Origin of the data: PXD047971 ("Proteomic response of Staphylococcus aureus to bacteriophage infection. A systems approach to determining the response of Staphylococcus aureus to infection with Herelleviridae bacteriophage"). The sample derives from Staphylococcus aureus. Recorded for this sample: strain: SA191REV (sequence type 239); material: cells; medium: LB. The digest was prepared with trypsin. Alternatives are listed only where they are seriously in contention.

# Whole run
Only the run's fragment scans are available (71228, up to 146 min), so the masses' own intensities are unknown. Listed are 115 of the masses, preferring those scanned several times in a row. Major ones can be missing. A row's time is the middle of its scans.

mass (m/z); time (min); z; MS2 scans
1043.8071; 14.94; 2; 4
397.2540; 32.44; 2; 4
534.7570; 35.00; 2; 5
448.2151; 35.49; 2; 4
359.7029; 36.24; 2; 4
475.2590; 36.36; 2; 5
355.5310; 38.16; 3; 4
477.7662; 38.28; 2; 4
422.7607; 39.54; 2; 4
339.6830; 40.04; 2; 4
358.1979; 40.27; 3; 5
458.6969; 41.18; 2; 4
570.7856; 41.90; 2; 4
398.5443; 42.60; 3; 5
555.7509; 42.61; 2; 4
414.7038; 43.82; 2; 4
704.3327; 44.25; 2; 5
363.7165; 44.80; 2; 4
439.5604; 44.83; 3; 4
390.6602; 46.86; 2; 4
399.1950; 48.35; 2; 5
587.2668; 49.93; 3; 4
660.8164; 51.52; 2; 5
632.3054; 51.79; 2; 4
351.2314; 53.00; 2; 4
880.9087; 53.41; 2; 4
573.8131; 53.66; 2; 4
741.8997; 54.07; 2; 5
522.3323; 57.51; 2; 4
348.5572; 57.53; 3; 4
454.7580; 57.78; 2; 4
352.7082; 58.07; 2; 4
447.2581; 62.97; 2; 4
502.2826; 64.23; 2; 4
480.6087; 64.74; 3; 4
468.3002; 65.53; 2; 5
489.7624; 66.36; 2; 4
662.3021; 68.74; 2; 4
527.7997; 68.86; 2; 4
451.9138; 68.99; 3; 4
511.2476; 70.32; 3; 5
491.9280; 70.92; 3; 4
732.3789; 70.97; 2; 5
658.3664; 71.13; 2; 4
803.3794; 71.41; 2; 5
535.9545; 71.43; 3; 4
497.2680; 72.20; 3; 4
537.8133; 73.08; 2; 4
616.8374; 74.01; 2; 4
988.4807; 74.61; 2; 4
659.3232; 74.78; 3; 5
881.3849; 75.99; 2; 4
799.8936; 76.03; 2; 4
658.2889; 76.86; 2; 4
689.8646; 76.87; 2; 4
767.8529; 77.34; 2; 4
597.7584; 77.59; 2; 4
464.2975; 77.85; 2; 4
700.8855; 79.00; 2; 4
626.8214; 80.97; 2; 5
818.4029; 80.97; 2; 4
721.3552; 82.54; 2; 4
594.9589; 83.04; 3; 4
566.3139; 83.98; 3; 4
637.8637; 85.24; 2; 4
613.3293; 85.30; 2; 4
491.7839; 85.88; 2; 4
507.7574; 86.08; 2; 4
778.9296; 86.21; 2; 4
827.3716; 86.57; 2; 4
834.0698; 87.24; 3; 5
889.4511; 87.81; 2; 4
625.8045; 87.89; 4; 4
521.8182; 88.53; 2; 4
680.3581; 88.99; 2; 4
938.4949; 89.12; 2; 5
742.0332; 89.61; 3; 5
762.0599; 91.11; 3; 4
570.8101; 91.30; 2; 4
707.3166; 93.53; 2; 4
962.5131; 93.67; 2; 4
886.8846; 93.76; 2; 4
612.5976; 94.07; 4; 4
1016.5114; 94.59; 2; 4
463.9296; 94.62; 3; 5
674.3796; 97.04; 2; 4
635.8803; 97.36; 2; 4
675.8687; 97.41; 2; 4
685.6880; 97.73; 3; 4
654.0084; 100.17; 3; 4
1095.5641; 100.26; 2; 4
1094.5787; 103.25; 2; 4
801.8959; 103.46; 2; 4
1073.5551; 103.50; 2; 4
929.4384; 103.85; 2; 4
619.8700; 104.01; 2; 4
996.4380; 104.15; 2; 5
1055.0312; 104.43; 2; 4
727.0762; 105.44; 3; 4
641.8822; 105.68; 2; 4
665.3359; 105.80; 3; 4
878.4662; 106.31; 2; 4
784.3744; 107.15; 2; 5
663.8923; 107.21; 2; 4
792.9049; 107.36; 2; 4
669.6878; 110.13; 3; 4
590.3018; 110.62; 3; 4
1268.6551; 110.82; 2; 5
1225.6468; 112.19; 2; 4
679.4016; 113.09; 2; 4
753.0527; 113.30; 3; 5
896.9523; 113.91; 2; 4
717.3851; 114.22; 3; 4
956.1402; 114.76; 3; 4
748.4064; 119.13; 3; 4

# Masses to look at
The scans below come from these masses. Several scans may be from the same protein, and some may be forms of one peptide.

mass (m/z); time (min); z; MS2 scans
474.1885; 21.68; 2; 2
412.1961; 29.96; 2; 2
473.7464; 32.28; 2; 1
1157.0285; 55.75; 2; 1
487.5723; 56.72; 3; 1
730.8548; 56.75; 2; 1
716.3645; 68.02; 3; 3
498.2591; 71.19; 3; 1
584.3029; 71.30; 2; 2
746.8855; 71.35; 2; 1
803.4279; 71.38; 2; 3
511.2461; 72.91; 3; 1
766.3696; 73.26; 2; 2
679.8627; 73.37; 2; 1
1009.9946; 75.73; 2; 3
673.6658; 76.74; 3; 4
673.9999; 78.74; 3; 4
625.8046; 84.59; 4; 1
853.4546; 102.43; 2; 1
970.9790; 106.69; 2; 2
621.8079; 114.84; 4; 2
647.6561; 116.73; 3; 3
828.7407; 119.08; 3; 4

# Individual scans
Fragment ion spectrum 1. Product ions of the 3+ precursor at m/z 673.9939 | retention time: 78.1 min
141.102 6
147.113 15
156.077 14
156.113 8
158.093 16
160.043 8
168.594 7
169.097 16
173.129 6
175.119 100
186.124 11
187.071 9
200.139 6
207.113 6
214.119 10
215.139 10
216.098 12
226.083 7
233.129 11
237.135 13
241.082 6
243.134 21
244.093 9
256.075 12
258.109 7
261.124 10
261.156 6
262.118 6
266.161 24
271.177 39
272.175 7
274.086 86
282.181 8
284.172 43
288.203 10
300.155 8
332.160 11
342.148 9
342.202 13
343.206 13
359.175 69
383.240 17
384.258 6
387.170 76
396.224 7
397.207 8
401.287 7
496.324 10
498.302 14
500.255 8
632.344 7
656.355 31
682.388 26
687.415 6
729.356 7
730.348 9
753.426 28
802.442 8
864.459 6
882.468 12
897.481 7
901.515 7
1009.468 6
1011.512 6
Sequences that fit:
#1 YPALNTSFN(+0.98)EEAGEIVHK 55%
#2 YPALN(+0.98)TSFNEEAGEIVHK 35%
Protein: Dihydrolipoyllysine-residue acetyltransferase component of pyruvate dehydrogenase complex (pdhC, Q59821)
Identified fragments, taking the likeliest candidate: 147.113 -> y(1), 284.172 -> y(2), 383.240 -> y(3), 496.324 -> y(4), 682.388 -> y(6), 753.426 -> y(7), 882.468 -> y(8), 1011.512 -> y(9), 261.124 -> b(2), 332.160 -> b(3), 1009.468 -> b(9), 266.161 -> y(2)-H2O, 864.459 -> y(8)-H2O, 729.356 -> b(7)-H2O, 730.348 -> b(7)-NH3, 233.129 -> a(2), 258.109 -> internal EAG, 282.181 -> internal PAL, 300.155 -> internal GEI, 342.202 -> internal EIV, 396.224 -> internal PALN

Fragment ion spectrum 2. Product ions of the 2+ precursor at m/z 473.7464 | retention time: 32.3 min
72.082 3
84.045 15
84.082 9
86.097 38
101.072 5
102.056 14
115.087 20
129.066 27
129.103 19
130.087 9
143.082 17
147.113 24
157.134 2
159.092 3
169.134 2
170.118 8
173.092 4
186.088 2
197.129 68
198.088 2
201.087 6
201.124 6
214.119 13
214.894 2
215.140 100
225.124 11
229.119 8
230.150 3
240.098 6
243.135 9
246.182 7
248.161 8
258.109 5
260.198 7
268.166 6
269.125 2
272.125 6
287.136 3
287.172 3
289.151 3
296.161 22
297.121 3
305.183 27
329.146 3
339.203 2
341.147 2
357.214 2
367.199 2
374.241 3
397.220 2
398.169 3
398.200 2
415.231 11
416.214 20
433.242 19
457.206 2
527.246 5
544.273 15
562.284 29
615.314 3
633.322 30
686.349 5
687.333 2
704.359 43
Sequences that fit:
#1 EIAAEQGTK 99%
Protein: Dihydrolipoyllysine-residue acetyltransferase component of pyruvate dehydrogenase complex (pdhC, Q59821)
Identified fragments: 147.113 -> y(1), 248.161 -> y(2), 305.183 -> y(3), 433.242 -> y(4), 562.284 -> y(5), 633.322 -> y(6), 704.359 -> y(7), 243.135 -> b(2), 129.103 -> y(1)-H2O, 130.087 -> y(1)-NH3, 230.150 -> y(2)-H2O, 287.172 -> y(3)-H2O, 415.231 -> y(4)-H2O, 416.214 -> y(4)-NH3, 544.273 -> y(5)-H2O, 615.314 -> y(6)-H2O, 686.349 -> y(7)-H2O, 687.333 -> y(7)-NH3, 225.124 -> b(2)-H2O, 296.161 -> b(3)-H2O, 367.199 -> b(4)-H2O, 102.056 -> a(1), 215.140 -> a(2), 115.087 -> internal AA-CO, 143.082 -> internal AA, 173.092 -> internal AE-CO, 186.088 -> internal QG, 201.087 -> internal AE, 240.098 -> internal EQ-H2O, 258.109 -> internal EQ, 269.125 -> internal QGT-H2O, 272.125 -> internal AAE, 287.136 -> internal QGT, 329.146 -> internal AEQ, 84.045 -> imm(E-H2O), 84.082 -> imm(K-NH3), 86.097 -> imm(L/I), 101.072 -> imm(Q)

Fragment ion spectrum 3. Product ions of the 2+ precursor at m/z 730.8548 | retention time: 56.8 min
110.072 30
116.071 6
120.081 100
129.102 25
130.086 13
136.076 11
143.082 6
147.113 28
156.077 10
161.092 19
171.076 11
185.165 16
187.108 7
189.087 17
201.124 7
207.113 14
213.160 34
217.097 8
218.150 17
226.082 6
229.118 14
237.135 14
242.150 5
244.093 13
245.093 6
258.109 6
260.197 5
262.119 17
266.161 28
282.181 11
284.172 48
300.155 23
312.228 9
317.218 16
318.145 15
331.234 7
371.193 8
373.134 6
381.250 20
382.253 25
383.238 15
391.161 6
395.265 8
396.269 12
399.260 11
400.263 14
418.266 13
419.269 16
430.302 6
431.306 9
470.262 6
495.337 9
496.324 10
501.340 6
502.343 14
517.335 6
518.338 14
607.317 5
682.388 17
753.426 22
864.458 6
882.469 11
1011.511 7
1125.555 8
Sequences that fit:
#1 TSFNEEAGEIVHK 99%
Protein: Dihydrolipoyllysine-residue acetyltransferase component of pyruvate dehydrogenase complex (pdhC, Q59821)
Identified fragments: 147.113 -> y(1), 284.172 -> y(2), 383.238 -> y(3), 496.324 -> y(4), 682.388 -> y(6), 753.426 -> y(7), 882.469 -> y(8), 1011.511 -> y(9), 1125.555 -> y(10), 189.087 -> b(2), 129.102 -> y(1)-H2O, 130.086 -> y(1)-NH3, 266.161 -> y(2)-H2O, 864.458 -> y(8)-H2O, 171.076 -> b(2)-H2O, 318.145 -> b(3)-H2O, 161.092 -> a(2), 185.165 -> internal IV-CO, 213.160 -> internal IV, 226.082 -> internal NE-H2O, 237.135 -> internal VH, 244.093 -> internal NE, 258.109 -> internal EAG, 262.119 -> internal FN, 300.155 -> internal GEI, 371.193 -> internal AGEI, 373.134 -> internal NEE, 391.161 -> internal FNE, 110.072 -> imm(H), 120.081 -> imm(F)

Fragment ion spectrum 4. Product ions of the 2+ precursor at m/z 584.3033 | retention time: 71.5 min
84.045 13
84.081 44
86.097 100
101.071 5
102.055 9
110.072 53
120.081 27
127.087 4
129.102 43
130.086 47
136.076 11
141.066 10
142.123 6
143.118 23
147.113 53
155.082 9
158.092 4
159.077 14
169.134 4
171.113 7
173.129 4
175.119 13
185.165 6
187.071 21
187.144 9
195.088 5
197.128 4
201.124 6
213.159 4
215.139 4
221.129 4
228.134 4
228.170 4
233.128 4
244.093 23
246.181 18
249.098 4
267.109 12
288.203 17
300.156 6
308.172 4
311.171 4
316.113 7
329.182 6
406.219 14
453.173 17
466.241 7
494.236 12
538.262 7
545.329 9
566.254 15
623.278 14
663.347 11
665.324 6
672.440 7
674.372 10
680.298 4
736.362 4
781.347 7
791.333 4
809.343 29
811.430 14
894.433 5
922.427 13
Sequences that fit:
#1 GEGIHEGEIVK 99%
Protein: Dihydrolipoyllysine-residue acetyltransferase component of pyruvate dehydrogenase complex (pdhC, Q59821)
Identified fragments: 147.113 -> y(1), 246.181 -> y(2), 545.329 -> y(5), 674.372 -> y(6), 811.430 -> y(7), 406.219 -> y(7)²⁺, 187.071 -> b(2), 244.093 -> b(3), 494.236 -> b(5), 623.278 -> b(6), 680.298 -> b(7), 809.343 -> b(8), 922.427 -> b(9), 129.102 -> y(1)-H2O, 130.086 -> y(1)-NH3, 228.170 -> y(2)-H2O, 791.333 -> b(8)-H2O, 159.077 -> a(2), 466.241 -> a(5), 781.347 -> a(8), 894.433 -> a(9), 143.118 -> internal GI-CO, 171.113 -> internal GI, 185.165 -> internal IV-CO, 213.159 -> internal IV, 249.098 -> internal HE-H2O, 267.109 -> internal HE, 300.156 -> internal EGI, 308.172 -> internal GIH, 316.113 -> internal EGE, 453.173 -> internal HEGE, 84.045 -> imm(E-H2O), 84.081 -> imm(K-NH3), 86.097 -> imm(L/I), 102.055 -> imm(E), 110.072 -> imm(H)

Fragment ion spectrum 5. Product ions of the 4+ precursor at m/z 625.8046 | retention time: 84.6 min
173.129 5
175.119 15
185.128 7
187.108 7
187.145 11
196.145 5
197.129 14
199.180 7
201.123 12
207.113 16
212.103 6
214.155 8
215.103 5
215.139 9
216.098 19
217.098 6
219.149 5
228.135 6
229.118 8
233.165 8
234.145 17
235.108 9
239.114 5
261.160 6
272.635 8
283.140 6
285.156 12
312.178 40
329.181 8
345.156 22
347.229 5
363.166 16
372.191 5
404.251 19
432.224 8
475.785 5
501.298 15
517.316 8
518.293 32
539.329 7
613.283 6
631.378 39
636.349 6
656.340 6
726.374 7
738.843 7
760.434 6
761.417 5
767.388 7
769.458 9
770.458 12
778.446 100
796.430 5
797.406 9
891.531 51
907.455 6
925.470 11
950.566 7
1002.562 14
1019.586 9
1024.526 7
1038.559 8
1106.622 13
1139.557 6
Sequences that fit:
#1 HTAPHVTLM(+15.99)DEIDVQALWDHR 99%
Protein: Dihydrolipoyllysine-residue acetyltransferase component of pyruvate dehydrogenase complex (pdhC, Q59821)
Identified fragments: 175.119 -> y(1), 312.178 -> y(2), 613.283 -> y(4), 726.374 -> y(5), 797.406 -> y(6), 925.470 -> y(7), 1024.526 -> y(8), 1139.557 -> y(9), 239.114 -> b(2), 272.635 -> b(5)²⁺, 738.843 -> b(13)²⁺, 907.455 -> y(7)-H2O

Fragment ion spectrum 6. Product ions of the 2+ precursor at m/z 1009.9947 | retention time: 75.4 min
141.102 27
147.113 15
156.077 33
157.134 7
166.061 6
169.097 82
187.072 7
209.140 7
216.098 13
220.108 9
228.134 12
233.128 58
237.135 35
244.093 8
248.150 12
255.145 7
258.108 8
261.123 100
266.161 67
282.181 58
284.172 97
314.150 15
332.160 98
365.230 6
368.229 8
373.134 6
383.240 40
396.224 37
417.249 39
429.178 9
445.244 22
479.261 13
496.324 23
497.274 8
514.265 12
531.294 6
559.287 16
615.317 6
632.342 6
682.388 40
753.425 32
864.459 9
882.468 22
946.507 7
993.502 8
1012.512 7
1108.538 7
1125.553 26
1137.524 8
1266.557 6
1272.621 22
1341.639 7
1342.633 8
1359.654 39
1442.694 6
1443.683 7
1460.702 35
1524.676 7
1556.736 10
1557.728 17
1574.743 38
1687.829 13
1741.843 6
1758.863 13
Compared with scan 3, the neutral mass is about 558.28 Da heavier. The peaks in common include scan 3's y(1), y(2), y(3), y(4), y(6), y(7), y(8) and y(10).
Sequences that fit:
#1 YPALNTSFNEEAGEIVHK 99%
Protein: Dihydrolipoyllysine-residue acetyltransferase component of pyruvate dehydrogenase complex (pdhC, Q59821)
Identified fragments: 147.113 -> y(1), 284.172 -> y(2), 383.240 -> y(3), 496.324 -> y(4), 682.388 -> y(6), 753.425 -> y(7), 882.468 -> y(8), 1125.553 -> y(10), 1272.621 -> y(11), 1359.654 -> y(12), 1460.702 -> y(13), 1574.743 -> y(14), 1687.829 -> y(15), 1758.863 -> y(16), 261.123 -> b(2), 332.160 -> b(3), 445.244 -> b(4), 559.287 -> b(5), 1137.524 -> b(10), 1266.557 -> b(11), 266.161 -> y(2)-H2O, 365.230 -> y(3)-H2O, 864.459 -> y(8)-H2O, 993.502 -> y(9)-H2O, 1341.639 -> y(12)-H2O, 1342.633 -> y(12)-NH3, 1442.694 -> y(13)-H2O, 1443.683 -> y(13)-NH3, 1556.736 -> y(14)-H2O, 1557.728 -> y(14)-NH3, 1741.843 -> y(16)-NH3, 314.150 -> b(3)-H2O, 233.128 -> a(2), 417.249 -> a(4), 531.294 -> a(5), 141.102 -> internal PA-CO, 169.097 -> internal PA, 187.072 -> internal GE, 209.140 -> internal VH-CO, 216.098 -> internal NT, 228.134 -> internal LN, 237.135 -> internal VH, 244.093 -> internal NE, 258.108 -> internal EAG, 282.181 -> internal PAL, 373.134 -> internal NEE, 396.224 -> internal PALN, 479.261 -> internal EIVH, 497.274 -> internal PALNT

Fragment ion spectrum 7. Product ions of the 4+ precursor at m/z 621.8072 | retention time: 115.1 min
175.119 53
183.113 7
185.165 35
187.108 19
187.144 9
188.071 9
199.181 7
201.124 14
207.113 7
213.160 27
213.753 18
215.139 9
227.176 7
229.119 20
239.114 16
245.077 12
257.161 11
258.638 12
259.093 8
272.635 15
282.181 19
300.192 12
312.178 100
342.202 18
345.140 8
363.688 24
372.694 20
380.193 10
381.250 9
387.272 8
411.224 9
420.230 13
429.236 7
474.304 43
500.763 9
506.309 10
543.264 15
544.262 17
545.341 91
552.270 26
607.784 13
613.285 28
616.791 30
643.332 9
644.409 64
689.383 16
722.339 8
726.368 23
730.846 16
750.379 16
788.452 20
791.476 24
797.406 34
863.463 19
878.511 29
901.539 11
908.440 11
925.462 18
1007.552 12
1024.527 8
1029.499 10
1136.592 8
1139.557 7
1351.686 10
Against scan 5, this peptide measures about 15.99 Da lighter. The peaks in common include scan 5's y(1), y(2), y(4), y(5), y(6), y(7), y(8) and y(9). Moved by the same mass, divided by the ion's charge: scan 5's b(13)²⁺ to 730.846.
Sequences that fit:
#1 HTAPHVTLMDEIDVQALWDHR 99%
Protein: Dihydrolipoyllysine-residue acetyltransferase component of pyruvate dehydrogenase complex (pdhC, Q59821)
Identified fragments: 175.119 -> y(1), 312.178 -> y(2), 613.285 -> y(4), 726.368 -> y(5), 363.688 -> y(5)²⁺, 797.406 -> y(6), 925.462 -> y(7), 1024.527 -> y(8), 1139.557 -> y(9), 239.114 -> b(2), 544.262 -> b(5), 272.635 -> b(5)²⁺, 643.332 -> b(6), 372.694 -> b(7)²⁺, 429.236 -> b(8)²⁺, 552.270 -> b(10)²⁺, 616.791 -> b(11)²⁺, 730.846 -> b(13)²⁺, 908.440 -> y(7)-NH3, 420.230 -> b(8)-H2O²⁺, 607.784 -> b(11)-H2O²⁺, 183.113 -> internal VT-H2O, 187.144 -> internal TL-CO, 201.124 -> internal VT, 215.139 -> internal TL, 229.119 -> internal ID, 245.077 -> internal DE

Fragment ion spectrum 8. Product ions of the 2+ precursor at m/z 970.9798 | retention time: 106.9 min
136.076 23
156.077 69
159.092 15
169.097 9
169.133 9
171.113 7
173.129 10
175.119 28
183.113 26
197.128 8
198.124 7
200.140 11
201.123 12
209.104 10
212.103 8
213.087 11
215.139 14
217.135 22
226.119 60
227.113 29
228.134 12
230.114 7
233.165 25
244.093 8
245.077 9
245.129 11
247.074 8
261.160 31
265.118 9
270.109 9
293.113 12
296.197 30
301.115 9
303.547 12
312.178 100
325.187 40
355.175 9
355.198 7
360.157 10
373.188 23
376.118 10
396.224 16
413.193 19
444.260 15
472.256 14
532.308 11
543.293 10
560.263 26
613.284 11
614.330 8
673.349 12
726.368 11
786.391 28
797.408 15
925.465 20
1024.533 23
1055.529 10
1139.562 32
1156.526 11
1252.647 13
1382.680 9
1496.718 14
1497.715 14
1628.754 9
Relative to scan 7, this peptide measures about 543.25 Da lighter. Shared peaks include that scan's y(1), y(2), y(4), y(5), y(6), y(7), y(8) and y(9).
Sequences that fit:
#1 VTLMDEIDVQALWDHR 99%
Protein: Dihydrolipoyllysine-residue acetyltransferase component of pyruvate dehydrogenase complex (pdhC, Q59821)
Identified fragments: 175.119 -> y(1), 312.178 -> y(2), 613.284 -> y(4), 726.368 -> y(5), 797.408 -> y(6), 925.465 -> y(7), 1024.533 -> y(8), 1139.562 -> y(9), 1252.647 -> y(10), 1496.718 -> y(12), 201.123 -> b(2), 183.113 -> b(2)-H2O, 296.197 -> b(3)-H2O, 173.129 -> a(2), 360.157 -> internal LMD, 376.118 -> internal MDE, 159.092 -> imm(W), 1497.715 -> y(12) M+1

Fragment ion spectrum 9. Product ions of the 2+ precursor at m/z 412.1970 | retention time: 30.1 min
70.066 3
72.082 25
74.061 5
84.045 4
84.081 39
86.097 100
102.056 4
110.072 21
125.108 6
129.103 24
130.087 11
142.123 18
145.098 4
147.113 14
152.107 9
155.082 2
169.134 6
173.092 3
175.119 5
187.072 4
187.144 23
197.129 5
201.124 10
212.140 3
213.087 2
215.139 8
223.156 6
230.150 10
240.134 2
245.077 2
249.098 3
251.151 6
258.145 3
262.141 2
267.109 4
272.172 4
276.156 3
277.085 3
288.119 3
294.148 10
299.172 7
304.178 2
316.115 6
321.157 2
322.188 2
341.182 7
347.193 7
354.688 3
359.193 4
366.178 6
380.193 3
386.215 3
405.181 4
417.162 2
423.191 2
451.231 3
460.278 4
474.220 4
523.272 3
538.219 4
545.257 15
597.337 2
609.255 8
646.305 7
Sequences that fit:
#1 LTADEM(+15.99)K 99%
Protein: Dihydrolipoyllysine-residue acetyltransferase component of pyruvate dehydrogenase complex (pdhC, Q59821)
Identified fragments: 147.113 -> y(1), 294.148 -> y(2), 423.191 -> y(3), 538.219 -> y(4), 609.255 -> y(5), 215.139 -> b(2), 129.103 -> y(1)-H2O, 130.087 -> y(1)-NH3, 230.150 -> y(2)-CH4SO, 359.193 -> y(3)-CH4SO, 405.181 -> y(3)-H2O, 474.220 -> y(4)-CH4SO, 545.257 -> y(5)-CH4SO, 646.305 -> y(6)-CH4SO, 197.129 -> b(2)-H2O, 187.144 -> a(2), 288.119 -> internal TAD, 316.115 -> internal ADE, 417.162 -> internal TADE, 74.061 -> imm(T), 84.045 -> imm(E-H2O), 84.081 -> imm(K-NH3), 86.097 -> imm(L/I), 102.056 -> imm(E)

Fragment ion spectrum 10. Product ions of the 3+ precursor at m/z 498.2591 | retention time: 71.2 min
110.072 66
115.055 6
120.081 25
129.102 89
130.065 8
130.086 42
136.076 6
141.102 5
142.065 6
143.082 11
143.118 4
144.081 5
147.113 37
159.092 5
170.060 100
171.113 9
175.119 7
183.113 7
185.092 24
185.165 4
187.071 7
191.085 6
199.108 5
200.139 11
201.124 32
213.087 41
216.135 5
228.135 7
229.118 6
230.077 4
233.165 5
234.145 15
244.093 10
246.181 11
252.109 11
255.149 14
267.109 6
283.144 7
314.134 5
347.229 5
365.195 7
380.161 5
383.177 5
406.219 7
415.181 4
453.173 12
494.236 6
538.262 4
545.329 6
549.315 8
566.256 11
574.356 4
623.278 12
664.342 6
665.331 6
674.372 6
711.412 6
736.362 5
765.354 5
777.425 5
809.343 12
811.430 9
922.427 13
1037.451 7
Against scan 4, the neutral mass is about 325.16 Da heavier. The peaks in common include scan 4's y(1), y(2), y(5), y(6), y(7) and y(7)²⁺.
Sequences that fit:
#1 PDIGEGIHEGEIVK 90%
Protein: Dihydrolipoyllysine-residue acetyltransferase component of pyruvate dehydrogenase complex (pdhC, Q59821)
Identified fragments: 147.113 -> y(1), 246.181 -> y(2), 545.329 -> y(5), 674.372 -> y(6), 811.430 -> y(7), 406.219 -> y(7)²⁺, 213.087 -> b(2), 129.102 -> y(1)-H2O, 130.086 -> y(1)-NH3, 185.092 -> a(2), 244.093 -> internal GEG, 415.181 -> internal DIGE, 453.173 -> internal HEGE, 110.072 -> imm(H)

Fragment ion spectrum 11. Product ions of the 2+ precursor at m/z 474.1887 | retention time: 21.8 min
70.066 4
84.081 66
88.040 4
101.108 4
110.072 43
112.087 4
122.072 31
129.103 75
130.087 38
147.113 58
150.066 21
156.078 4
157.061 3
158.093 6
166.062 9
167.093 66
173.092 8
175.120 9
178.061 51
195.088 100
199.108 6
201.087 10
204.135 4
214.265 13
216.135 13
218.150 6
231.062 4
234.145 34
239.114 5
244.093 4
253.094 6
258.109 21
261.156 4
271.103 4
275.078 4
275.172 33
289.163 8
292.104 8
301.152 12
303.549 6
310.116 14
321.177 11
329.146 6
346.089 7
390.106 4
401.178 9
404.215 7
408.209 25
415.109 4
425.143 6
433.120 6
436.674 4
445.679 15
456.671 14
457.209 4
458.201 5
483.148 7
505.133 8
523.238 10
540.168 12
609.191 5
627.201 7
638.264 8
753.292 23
Sequences that fit:
#1 GHDDDSSSK 99%
Protein: Dihydrolipoyllysine-residue acetyltransferase component of pyruvate dehydrogenase complex (pdhC, Q59821)
Identified fragments: 147.113 -> y(1), 234.145 -> y(2), 321.177 -> y(3), 408.209 -> y(4), 523.238 -> y(5), 638.264 -> y(6), 753.292 -> y(7), 445.679 -> y(8)²⁺, 195.088 -> b(2), 310.116 -> b(3), 425.143 -> b(4), 540.168 -> b(5), 627.201 -> b(6), 129.103 -> y(1)-H2O, 130.087 -> y(1)-NH3, 216.135 -> y(2)-H2O, 436.674 -> y(8)-H2O²⁺, 292.104 -> b(3)-H2O, 609.191 -> b(6)-H2O, 167.093 -> a(2), 231.062 -> internal DD, 253.094 -> internal HD, 346.089 -> internal DDD, 433.120 -> internal DDDS, 483.148 -> internal HDDD, 84.081 -> imm(K-NH3), 88.040 -> imm(D), 101.108 -> imm(K), 110.072 -> imm(H)

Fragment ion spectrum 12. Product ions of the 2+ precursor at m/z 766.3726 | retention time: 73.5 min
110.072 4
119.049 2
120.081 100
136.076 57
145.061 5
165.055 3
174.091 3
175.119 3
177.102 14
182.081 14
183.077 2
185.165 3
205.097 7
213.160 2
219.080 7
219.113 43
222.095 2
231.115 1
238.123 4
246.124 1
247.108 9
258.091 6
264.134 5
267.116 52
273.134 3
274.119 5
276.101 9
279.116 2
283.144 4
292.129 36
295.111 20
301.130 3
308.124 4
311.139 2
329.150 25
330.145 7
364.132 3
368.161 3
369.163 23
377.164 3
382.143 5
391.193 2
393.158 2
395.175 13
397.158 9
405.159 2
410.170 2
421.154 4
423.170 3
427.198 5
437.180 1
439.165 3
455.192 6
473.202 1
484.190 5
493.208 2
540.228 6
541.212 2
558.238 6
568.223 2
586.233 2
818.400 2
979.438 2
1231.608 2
Sequences that fit:
#1 HYWNIGIAADTDR 85%
Protein: Dihydrolipoyllysine-residue acetyltransferase component of pyruvate dehydrogenase complex (pdhC, Q59821)
Identified fragments: 175.119 -> y(1), 391.193 -> y(3), 818.400 -> y(8), 1231.608 -> y(11), 301.130 -> b(2), 273.134 -> a(2), 110.072 -> imm(H), 136.076 -> imm(Y)

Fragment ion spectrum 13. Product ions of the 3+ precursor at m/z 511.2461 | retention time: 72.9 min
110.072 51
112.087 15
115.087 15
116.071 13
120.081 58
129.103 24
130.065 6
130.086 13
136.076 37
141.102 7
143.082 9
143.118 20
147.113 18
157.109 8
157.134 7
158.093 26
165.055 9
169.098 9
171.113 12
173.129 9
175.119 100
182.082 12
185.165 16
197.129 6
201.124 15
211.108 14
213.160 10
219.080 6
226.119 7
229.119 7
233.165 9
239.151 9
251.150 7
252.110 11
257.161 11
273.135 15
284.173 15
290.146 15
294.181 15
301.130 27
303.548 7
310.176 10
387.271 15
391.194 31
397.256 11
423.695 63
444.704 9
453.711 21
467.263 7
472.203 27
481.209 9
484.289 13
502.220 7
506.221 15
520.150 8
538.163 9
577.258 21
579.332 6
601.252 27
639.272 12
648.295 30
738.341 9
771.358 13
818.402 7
Same neutral mass as scan 12, in a different charge state. Shared peaks include scan 12's b(2), y(1), y(3) and y(8).
Sequences that fit:
#1 HYWNIGIAADTDR 99%
Protein: Dihydrolipoyllysine-residue acetyltransferase component of pyruvate dehydrogenase complex (pdhC, Q59821)
Identified fragments: 175.119 -> y(1), 290.146 -> y(2), 391.194 -> y(3), 506.221 -> y(4), 577.258 -> y(5), 648.295 -> y(6), 818.402 -> y(8), 301.130 -> b(2), 601.252 -> b(4), 771.358 -> b(6), 157.109 -> y(1)-H2O, 158.093 -> y(1)-NH3, 273.135 -> a(2), 110.072 -> imm(H), 112.087 -> imm(R-NH3), 136.076 -> imm(Y)

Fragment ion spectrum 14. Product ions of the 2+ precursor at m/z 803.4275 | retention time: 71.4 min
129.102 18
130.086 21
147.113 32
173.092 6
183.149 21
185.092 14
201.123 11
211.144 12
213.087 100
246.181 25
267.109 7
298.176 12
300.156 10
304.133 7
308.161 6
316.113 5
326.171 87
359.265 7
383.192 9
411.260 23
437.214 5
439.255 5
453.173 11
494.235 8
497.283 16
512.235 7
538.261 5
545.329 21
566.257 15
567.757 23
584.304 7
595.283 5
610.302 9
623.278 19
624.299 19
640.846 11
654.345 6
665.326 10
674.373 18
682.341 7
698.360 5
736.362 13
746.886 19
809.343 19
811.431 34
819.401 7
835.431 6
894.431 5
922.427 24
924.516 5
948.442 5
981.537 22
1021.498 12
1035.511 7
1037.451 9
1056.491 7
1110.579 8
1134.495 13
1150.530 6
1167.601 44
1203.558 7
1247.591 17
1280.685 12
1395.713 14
Compared with scan 10, this peptide measures about 113.08 Da heavier. Recurring here: that scan's y(1), y(2), y(5), y(6) and y(7). Moved by the same mass: scan 10's b(2) to 326.171 (b(3) here).
Sequences that fit:
#1 LPDIGEGIHEGEIVK 99%
Protein: Dihydrolipoyllysine-residue acetyltransferase component of pyruvate dehydrogenase complex (pdhC, Q59821)
Identified fragments: 147.113 -> y(1), 246.181 -> y(2), 359.265 -> y(3), 545.329 -> y(5), 674.373 -> y(6), 811.431 -> y(7), 924.516 -> y(8), 981.537 -> y(9), 1110.579 -> y(10), 1167.601 -> y(11), 584.304 -> y(11)²⁺, 1280.685 -> y(12), 640.846 -> y(12)²⁺, 1395.713 -> y(13), 698.360 -> y(13)²⁺, 746.886 -> y(14)²⁺, 211.144 -> b(2), 326.171 -> b(3), 439.255 -> b(4), 682.341 -> b(7), 1247.591 -> b(12), 624.299 -> b(12)²⁺, 129.102 -> y(1)-H2O, 130.086 -> y(1)-NH3, 308.161 -> b(3)-H2O, 183.149 -> a(2), 298.176 -> a(3), 411.260 -> a(4), 654.345 -> a(7), 185.092 -> internal PD-CO, 213.087 -> internal PD, 267.109 -> internal HE, 300.156 -> internal IGE, 316.113 -> internal EGE, 383.192 -> internal PDIG, 437.214 -> internal EGIH, 453.173 -> internal HEGE, 512.235 -> internal PDIGE
Likely also present: TAMVFGQMNEPPGAR (2+, m/z 803.38): 173.092 -> b(2), 304.133 -> b(3), 497.283 -> y(5), 1056.491 -> y(10), 1203.558 -> y(11)

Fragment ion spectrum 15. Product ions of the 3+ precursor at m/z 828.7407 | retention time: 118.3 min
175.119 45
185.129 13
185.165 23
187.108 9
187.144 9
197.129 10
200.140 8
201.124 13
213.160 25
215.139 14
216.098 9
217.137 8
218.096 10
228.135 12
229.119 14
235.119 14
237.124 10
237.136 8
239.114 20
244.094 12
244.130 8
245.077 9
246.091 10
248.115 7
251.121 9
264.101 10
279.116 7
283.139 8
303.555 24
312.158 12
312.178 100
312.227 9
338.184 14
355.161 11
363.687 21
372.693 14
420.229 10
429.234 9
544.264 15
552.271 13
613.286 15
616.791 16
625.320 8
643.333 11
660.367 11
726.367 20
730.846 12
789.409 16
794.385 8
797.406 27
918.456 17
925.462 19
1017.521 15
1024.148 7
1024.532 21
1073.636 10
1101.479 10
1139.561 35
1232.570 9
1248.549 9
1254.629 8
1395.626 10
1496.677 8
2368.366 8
The same neutral mass as scan 7, at another charge, but 3 min later. Recurring here: that scan's y(2), y(4), y(5), y(5)²⁺, y(6), y(7), y(8) and y(9).
Sequences that fit:
#1 HTAPHVTLMDEIDVQALWDHR 99%
Protein: Dihydrolipoyllysine-residue acetyltransferase component of pyruvate dehydrogenase complex (pdhC, Q59821)
Identified fragments: 175.119 -> y(1), 312.178 -> y(2), 613.286 -> y(4), 726.367 -> y(5), 363.687 -> y(5)²⁺, 797.406 -> y(6), 925.462 -> y(7), 1024.532 -> y(8), 1139.561 -> y(9), 239.114 -> b(2), 544.264 -> b(5), 643.333 -> b(6), 372.693 -> b(7)²⁺, 429.234 -> b(8)²⁺, 552.271 -> b(10)²⁺, 1232.570 -> b(11), 616.791 -> b(11)²⁺, 730.846 -> b(13)²⁺, 625.320 -> b(6)-H2O, 420.229 -> b(8)-H2O²⁺, 185.129 -> internal AL, 187.144 -> internal TL-CO, 197.129 -> internal TL-H2O, 200.140 -> internal VQ-CO, 201.124 -> internal VT, 215.139 -> internal TL, 228.135 -> internal VQ, 229.119 -> internal ID, 235.119 -> internal PH, 237.136 -> internal HV, 245.077 -> internal DE, 338.184 -> internal HVT

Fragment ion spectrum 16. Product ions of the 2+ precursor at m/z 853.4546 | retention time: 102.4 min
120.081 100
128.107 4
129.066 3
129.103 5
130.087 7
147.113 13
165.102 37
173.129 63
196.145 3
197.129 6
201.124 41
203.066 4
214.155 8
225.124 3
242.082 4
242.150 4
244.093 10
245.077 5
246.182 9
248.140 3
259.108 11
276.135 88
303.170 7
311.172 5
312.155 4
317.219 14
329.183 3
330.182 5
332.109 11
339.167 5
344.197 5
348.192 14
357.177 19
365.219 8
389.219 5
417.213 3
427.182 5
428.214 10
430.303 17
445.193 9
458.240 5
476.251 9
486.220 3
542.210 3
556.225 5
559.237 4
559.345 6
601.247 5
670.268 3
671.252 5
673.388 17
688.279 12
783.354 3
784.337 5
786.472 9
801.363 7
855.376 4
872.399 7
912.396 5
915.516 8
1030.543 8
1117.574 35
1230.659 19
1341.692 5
Sequences that fit:
#1 SIFQISDEINELAVK 99%
Protein: Dihydrolipoyllysine-residue acetyltransferase component of pyruvate dehydrogenase complex (pdhC, Q59821)
Identified fragments: 147.113 -> y(1), 246.182 -> y(2), 317.219 -> y(3), 430.303 -> y(4), 559.345 -> y(5), 673.388 -> y(6), 786.472 -> y(7), 915.516 -> y(8), 1030.543 -> y(9), 1117.574 -> y(10), 1230.659 -> y(11), 201.124 -> b(2), 348.192 -> b(3), 476.251 -> b(4), 129.103 -> y(1)-H2O, 130.087 -> y(1)-NH3, 1341.692 -> y(12)-NH3, 330.182 -> b(3)-H2O, 458.240 -> b(4)-H2O, 173.129 -> a(2), 203.066 -> internal SD, 214.155 -> internal QI-CO, 242.150 -> internal QI, 244.093 -> internal NE, 245.077 -> internal DE, 248.140 -> internal FQ-CO, 276.135 -> internal FQ, 311.172 -> internal QIS-H2O, 329.183 -> internal QIS, 332.109 -> internal SDE, 339.167 -> internal EIN-H2O, 357.177 -> internal EIN, 389.219 -> internal IFQ, 428.214 -> internal NELA, 445.193 -> internal ISDE, 486.220 -> internal EINE, 120.081 -> imm(F)

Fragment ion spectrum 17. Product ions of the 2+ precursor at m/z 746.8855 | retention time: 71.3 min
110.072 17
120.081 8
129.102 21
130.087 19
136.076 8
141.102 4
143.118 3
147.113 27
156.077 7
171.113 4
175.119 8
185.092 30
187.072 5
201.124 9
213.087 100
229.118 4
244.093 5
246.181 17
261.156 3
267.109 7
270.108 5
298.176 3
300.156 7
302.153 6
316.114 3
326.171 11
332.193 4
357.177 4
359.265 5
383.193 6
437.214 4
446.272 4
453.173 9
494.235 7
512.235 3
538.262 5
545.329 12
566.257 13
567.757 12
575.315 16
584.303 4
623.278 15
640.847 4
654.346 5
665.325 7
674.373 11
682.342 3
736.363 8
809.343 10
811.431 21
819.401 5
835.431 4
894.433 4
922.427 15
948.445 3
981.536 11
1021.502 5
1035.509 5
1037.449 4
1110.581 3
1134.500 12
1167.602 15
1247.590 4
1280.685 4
The same neutral mass as scan 10, at another charge and at about the same time. Shared peaks include scan 10's b(2), y(1), y(2), y(5), y(6) and y(7).
Sequences that fit:
#1 PDIGEGIHEGEIVK 99%
Protein: Dihydrolipoyllysine-residue acetyltransferase component of pyruvate dehydrogenase complex (pdhC, Q59821)
Identified fragments: 147.113 -> y(1), 246.181 -> y(2), 359.265 -> y(3), 545.329 -> y(5), 674.373 -> y(6), 811.431 -> y(7), 981.536 -> y(9), 1110.581 -> y(10), 1167.602 -> y(11), 584.303 -> y(11)²⁺, 1280.685 -> y(12), 640.847 -> y(12)²⁺, 213.087 -> b(2), 326.171 -> b(3), 383.193 -> b(4), 512.235 -> b(5), 682.342 -> b(7), 819.401 -> b(8), 948.445 -> b(9), 1134.500 -> b(11), 567.757 -> b(11)²⁺, 1247.590 -> b(12), 129.102 -> y(1)-H2O, 130.087 -> y(1)-NH3, 494.235 -> b(10)-H2O²⁺, 185.092 -> a(2), 298.176 -> a(3), 654.346 -> a(7), 143.118 -> internal IG-CO, 171.113 -> internal IG, 187.072 -> internal GE, 201.124 -> internal DI-CO, 229.118 -> internal DI, 244.093 -> internal GEG, 267.109 -> internal HE, 300.156 -> internal IGE, 316.114 -> internal EGE, 357.177 -> internal IGEG, 437.214 -> internal EGIH, 453.173 -> internal HEGE, 110.072 -> imm(H)

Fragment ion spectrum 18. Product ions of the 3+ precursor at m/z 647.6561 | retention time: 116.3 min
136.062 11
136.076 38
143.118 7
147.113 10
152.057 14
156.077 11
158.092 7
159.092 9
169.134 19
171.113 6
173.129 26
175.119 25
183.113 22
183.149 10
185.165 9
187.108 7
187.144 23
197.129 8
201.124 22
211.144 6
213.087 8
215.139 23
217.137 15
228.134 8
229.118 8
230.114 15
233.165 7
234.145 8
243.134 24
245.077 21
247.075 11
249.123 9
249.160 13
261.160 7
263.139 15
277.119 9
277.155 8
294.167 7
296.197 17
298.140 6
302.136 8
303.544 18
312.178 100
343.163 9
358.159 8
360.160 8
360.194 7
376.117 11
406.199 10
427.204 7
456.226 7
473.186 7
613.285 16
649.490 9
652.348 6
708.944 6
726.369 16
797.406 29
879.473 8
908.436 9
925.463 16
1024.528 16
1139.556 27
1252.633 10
The same neutral mass as scan 8, at another charge, but 9 min later. Recurring here: scan 8's y(2), y(4), y(5), y(6), y(7), y(8), y(9) and y(10).
Sequences that fit:
#1 VTLMDEIDVQALWDHR 99%
Protein: Dihydrolipoyllysine-residue acetyltransferase component of pyruvate dehydrogenase complex (pdhC, Q59821)
Identified fragments: 175.119 -> y(1), 312.178 -> y(2), 427.204 -> y(3), 613.285 -> y(4), 726.369 -> y(5), 797.406 -> y(6), 925.463 -> y(7), 1024.528 -> y(8), 1139.556 -> y(9), 1252.633 -> y(10), 201.124 -> b(2), 158.092 -> y(1)-NH3, 294.167 -> y(2)-H2O, 298.140 -> y(4)-H2O²⁺, 908.436 -> y(7)-NH3, 183.113 -> b(2)-H2O, 296.197 -> b(3)-H2O, 173.129 -> a(2), 187.144 -> internal TL-CO, 197.129 -> internal TL-H2O, 215.139 -> internal TL, 228.134 -> internal VQ, 229.118 -> internal ID, 243.134 -> internal EI, 245.077 -> internal DE, 247.075 -> internal MD, 343.163 -> internal DVQ, 358.159 -> internal DEI, 360.160 -> internal LMD, 376.117 -> internal MDE, 473.186 -> internal DEID, 159.092 -> imm(W)

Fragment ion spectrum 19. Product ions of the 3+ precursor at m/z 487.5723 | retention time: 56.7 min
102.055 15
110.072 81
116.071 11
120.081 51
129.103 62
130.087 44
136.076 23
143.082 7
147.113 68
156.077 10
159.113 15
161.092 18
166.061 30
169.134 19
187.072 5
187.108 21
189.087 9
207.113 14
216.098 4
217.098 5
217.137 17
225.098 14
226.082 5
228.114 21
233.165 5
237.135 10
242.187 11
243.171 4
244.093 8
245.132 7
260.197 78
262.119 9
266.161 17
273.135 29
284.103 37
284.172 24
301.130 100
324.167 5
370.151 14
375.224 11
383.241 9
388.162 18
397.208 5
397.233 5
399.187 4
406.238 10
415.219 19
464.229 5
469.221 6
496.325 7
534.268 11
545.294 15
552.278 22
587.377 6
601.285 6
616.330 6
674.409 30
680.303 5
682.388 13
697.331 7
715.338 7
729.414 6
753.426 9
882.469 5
Same neutral mass as scan 3, at another charge and at about the same time. Shared peaks include that scan's b(2), y(1), y(2), y(3), y(4), y(6), y(7) and y(8).
Sequences that fit:
#1 TSFNEEAGEIVHK 99%
Protein: Dihydrolipoyllysine-residue acetyltransferase component of pyruvate dehydrogenase complex (pdhC, Q59821)
Identified fragments: 147.113 -> y(1), 284.172 -> y(2), 383.241 -> y(3), 496.325 -> y(4), 682.388 -> y(6), 753.426 -> y(7), 882.469 -> y(8), 189.087 -> b(2), 129.103 -> y(1)-H2O, 130.087 -> y(1)-NH3, 266.161 -> y(2)-H2O, 161.092 -> a(2), 102.055 -> imm(E), 110.072 -> imm(H), 120.081 -> imm(F)

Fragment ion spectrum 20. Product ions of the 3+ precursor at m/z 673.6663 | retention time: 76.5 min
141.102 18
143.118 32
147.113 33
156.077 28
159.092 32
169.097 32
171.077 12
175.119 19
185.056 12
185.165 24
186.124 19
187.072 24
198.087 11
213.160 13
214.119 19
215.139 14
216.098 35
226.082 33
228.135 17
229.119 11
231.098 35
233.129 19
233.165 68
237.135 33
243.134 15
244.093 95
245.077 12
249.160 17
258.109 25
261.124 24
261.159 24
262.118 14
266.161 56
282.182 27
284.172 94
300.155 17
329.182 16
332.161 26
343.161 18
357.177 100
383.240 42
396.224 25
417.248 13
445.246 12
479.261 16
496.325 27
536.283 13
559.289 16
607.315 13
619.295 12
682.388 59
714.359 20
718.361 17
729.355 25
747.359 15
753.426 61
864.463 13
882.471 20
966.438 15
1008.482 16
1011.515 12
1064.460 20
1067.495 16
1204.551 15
The same neutral mass as scan 6, at another charge. Recurring here: scan 6's b(5), y(1), y(2), y(3), y(4), y(6), y(7) and y(8).
Sequences that fit:
#1 YPALNTSFNEEAGEIVHK 98%
Protein: Dihydrolipoyllysine-residue acetyltransferase component of pyruvate dehydrogenase complex (pdhC, Q59821)
Identified fragments: 147.113 -> y(1), 284.172 -> y(2), 383.240 -> y(3), 496.325 -> y(4), 682.388 -> y(6), 753.426 -> y(7), 882.471 -> y(8), 1011.515 -> y(9), 261.124 -> b(2), 332.161 -> b(3), 445.246 -> b(4), 559.289 -> b(5), 1008.482 -> b(9), 266.161 -> y(2)-H2O, 864.463 -> y(8)-H2O, 729.355 -> b(7)-H2O, 233.129 -> a(2), 417.248 -> a(4), 258.109 -> internal EAG, 282.182 -> internal PAL, 300.155 -> internal GEI, 329.182 -> internal LNT, 396.224 -> internal PALN, 479.261 -> internal EIVH

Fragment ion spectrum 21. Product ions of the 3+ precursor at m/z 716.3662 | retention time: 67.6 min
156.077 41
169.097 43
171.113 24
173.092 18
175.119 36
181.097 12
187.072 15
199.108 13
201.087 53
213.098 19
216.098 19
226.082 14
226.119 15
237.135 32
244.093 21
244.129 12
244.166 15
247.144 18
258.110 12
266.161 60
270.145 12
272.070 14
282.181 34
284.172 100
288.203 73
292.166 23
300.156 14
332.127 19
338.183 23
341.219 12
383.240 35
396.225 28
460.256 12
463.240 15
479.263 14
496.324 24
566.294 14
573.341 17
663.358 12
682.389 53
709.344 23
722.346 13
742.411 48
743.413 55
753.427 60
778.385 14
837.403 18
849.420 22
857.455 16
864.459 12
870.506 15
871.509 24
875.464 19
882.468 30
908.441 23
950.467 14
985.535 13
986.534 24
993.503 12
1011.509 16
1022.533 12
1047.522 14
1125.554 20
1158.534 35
Compared with scan 20, this peptide measures about 128.10 Da heavier. The peaks in common include that scan's y(2), y(3), y(4), y(6), y(7), y(8) and y(9). Shifted by that mass: scan 20's b(3) to 460.256 (b(4) here), b(4) to 573.341 (b(5) here).
Sequences that fit:
#1 KYPALNTSFNEEAGEIVHK 99%
Protein: Dihydrolipoyllysine-residue acetyltransferase component of pyruvate dehydrogenase complex (pdhC, Q59821)
Identified fragments: 284.172 -> y(2), 383.240 -> y(3), 496.324 -> y(4), 682.389 -> y(6), 753.427 -> y(7), 882.468 -> y(8), 1011.509 -> y(9), 1125.554 -> y(10), 292.166 -> b(2), 460.256 -> b(4), 573.341 -> b(5), 875.464 -> b(8), 1022.533 -> b(9), 266.161 -> y(2)-H2O, 864.459 -> y(8)-H2O, 993.503 -> y(9)-H2O, 722.346 -> y(13)-NH3²⁺, 857.455 -> b(8)-H2O, 258.110 -> internal EAG, 282.181 -> internal PAL, 300.156 -> internal GEI, 396.225 -> internal PALN, 479.263 -> internal EIVH
Likely also present: IC(+57.02)SYAQGFAQMR (2+, m/z 716.33): 175.119 -> y(1), 709.344 -> y(6), 837.403 -> y(7), 908.441 -> y(8), 1158.534 -> y(10)

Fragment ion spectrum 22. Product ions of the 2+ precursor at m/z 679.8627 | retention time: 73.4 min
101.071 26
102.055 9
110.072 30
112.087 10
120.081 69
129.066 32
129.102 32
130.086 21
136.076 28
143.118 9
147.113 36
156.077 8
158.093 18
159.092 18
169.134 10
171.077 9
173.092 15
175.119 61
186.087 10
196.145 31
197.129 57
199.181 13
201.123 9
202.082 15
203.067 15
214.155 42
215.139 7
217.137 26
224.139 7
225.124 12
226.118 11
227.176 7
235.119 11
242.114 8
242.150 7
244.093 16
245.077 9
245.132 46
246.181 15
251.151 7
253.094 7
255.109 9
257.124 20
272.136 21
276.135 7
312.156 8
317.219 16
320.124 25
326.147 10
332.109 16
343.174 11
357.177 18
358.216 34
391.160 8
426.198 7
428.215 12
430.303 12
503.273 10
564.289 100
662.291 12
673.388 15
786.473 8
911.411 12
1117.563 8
Relative to scan 16, the neutral mass is about 347.18 Da lighter. Shared peaks include scan 16's y(1), y(2), y(3), y(4), y(6) and y(7).
Sequences that fit:
#1 QISDEINELAVK 99%
Protein: Dihydrolipoyllysine-residue acetyltransferase component of pyruvate dehydrogenase complex (pdhC, Q59821)
Identified fragments: 147.113 -> y(1), 246.181 -> y(2), 317.219 -> y(3), 430.303 -> y(4), 673.388 -> y(6), 786.473 -> y(7), 242.150 -> b(2), 129.102 -> y(1)-H2O, 130.086 -> y(1)-NH3, 224.139 -> b(2)-H2O, 225.124 -> b(2)-NH3, 312.156 -> b(3)-NH3, 426.198 -> b(4)-H2O, 911.411 -> b(8)-H2O, 101.071 -> a(1), 214.155 -> a(2), 332.109 -> internal SDE, 357.177 -> internal EIN, 428.215 -> internal NELA, 102.055 -> imm(E)

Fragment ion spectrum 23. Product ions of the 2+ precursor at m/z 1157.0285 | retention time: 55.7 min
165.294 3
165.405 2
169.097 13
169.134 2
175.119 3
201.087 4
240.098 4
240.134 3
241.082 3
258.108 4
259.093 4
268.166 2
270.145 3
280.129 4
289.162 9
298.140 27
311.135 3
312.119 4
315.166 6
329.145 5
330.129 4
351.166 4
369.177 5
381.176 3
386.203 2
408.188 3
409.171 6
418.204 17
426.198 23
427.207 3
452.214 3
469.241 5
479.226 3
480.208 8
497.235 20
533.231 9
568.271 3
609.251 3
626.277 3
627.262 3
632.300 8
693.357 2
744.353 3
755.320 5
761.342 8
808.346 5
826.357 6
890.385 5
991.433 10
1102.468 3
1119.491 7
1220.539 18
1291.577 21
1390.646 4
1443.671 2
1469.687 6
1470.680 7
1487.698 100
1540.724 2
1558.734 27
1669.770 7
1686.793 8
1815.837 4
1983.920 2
Sequences that fit:
#1 EEAPAEQAPVATQTEEVDENR 99%
Protein: Dihydrolipoyllysine-residue acetyltransferase component of pyruvate dehydrogenase complex (pdhC, Q59821)
Identified fragments: 175.119 -> y(1), 289.162 -> y(2), 418.204 -> y(3), 533.231 -> y(4), 632.300 -> y(5), 761.342 -> y(6), 890.385 -> y(7), 991.433 -> y(8), 1119.491 -> y(9), 1220.539 -> y(10), 1291.577 -> y(11), 1390.646 -> y(12), 1487.698 -> y(13), 744.353 -> y(13)²⁺, 1558.734 -> y(14), 1686.793 -> y(15), 1815.837 -> y(16), 1983.920 -> y(18), 259.093 -> b(2), 330.129 -> b(3), 627.262 -> b(6), 755.320 -> b(7), 826.357 -> b(8), 1102.468 -> y(9)-NH3, 1469.687 -> y(13)-H2O, 1470.680 -> y(13)-NH3, 1540.724 -> y(14)-H2O, 1669.770 -> y(15)-NH3, 241.082 -> b(2)-H2O, 312.119 -> b(3)-H2O, 409.171 -> b(4)-H2O, 480.208 -> b(5)-H2O, 609.251 -> b(6)-H2O, 808.346 -> b(8)-H2O, 169.097 -> internal AP, 201.087 -> internal EA, 240.098 -> internal EQ-H2O, 240.134 -> internal APA, 258.108 -> internal EQ, 268.166 -> internal APV, 280.129 -> internal EAP-H2O, 298.140 -> internal EAP, 311.135 -> internal AEQ-H2O, 329.145 -> internal AEQ, 369.177 -> internal EAPA, 426.198 -> internal PAEQ, 497.235 -> internal PAEQA

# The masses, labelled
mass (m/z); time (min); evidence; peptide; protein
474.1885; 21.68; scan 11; GHDDDSSSK; pdhC
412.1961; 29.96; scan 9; LTADEM(+15.99)K; pdhC
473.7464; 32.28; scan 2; EIAAEQGTK; pdhC
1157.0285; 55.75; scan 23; EEAPAEQAPVATQTEEVDENR; pdhC
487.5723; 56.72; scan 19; TSFNEEAGEIVHK; pdhC
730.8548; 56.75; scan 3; TSFNEEAGEIVHK; pdhC
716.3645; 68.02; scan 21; KYPALNTSFNEEAGEIVHK; pdhC
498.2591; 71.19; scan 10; PDIGEGIHEGEIVK; pdhC
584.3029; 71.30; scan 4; GEGIHEGEIVK; pdhC
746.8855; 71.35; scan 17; PDIGEGIHEGEIVK; pdhC
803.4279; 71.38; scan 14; LPDIGEGIHEGEIVK; pdhC
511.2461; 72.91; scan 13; HYWNIGIAADTDR; pdhC
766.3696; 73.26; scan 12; HYWNIGIAADTDR; pdhC
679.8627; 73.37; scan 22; QISDEINELAVK; pdhC
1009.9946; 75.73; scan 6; YPALNTSFNEEAGEIVHK; pdhC
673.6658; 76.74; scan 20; YPALNTSFNEEAGEIVHK; pdhC
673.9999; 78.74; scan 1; YPALNTSFN(+0.98)EEAGEIVHK (site uncertain); pdhC
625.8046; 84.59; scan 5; HTAPHVTLM(+15.99)DEIDVQALWDHR; pdhC
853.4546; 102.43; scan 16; SIFQISDEINELAVK; pdhC
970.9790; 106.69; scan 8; VTLMDEIDVQALWDHR; pdhC
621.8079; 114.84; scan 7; HTAPHVTLMDEIDVQALWDHR; pdhC
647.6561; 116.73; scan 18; VTLMDEIDVQALWDHR; pdhC
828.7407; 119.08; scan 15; HTAPHVTLMDEIDVQALWDHR; pdhC

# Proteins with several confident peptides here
- Scans 1, 2, 3, 4, 5, 6, 7, 8, 9, 10, 11, 12, 13, 14, 15, 16, 17, 18, 19, 20, 21, 22 and 23: 15 peptides of Dihydrolipoyllysine-residue acetyltransferase component of pyruvate dehydrogenase complex (pdhC, Q59821). These scans cover residues 7-21, 88-96, 102-122, 221-241, 246-254, 271-302, 316-330 and 336-342 of its 430 residues.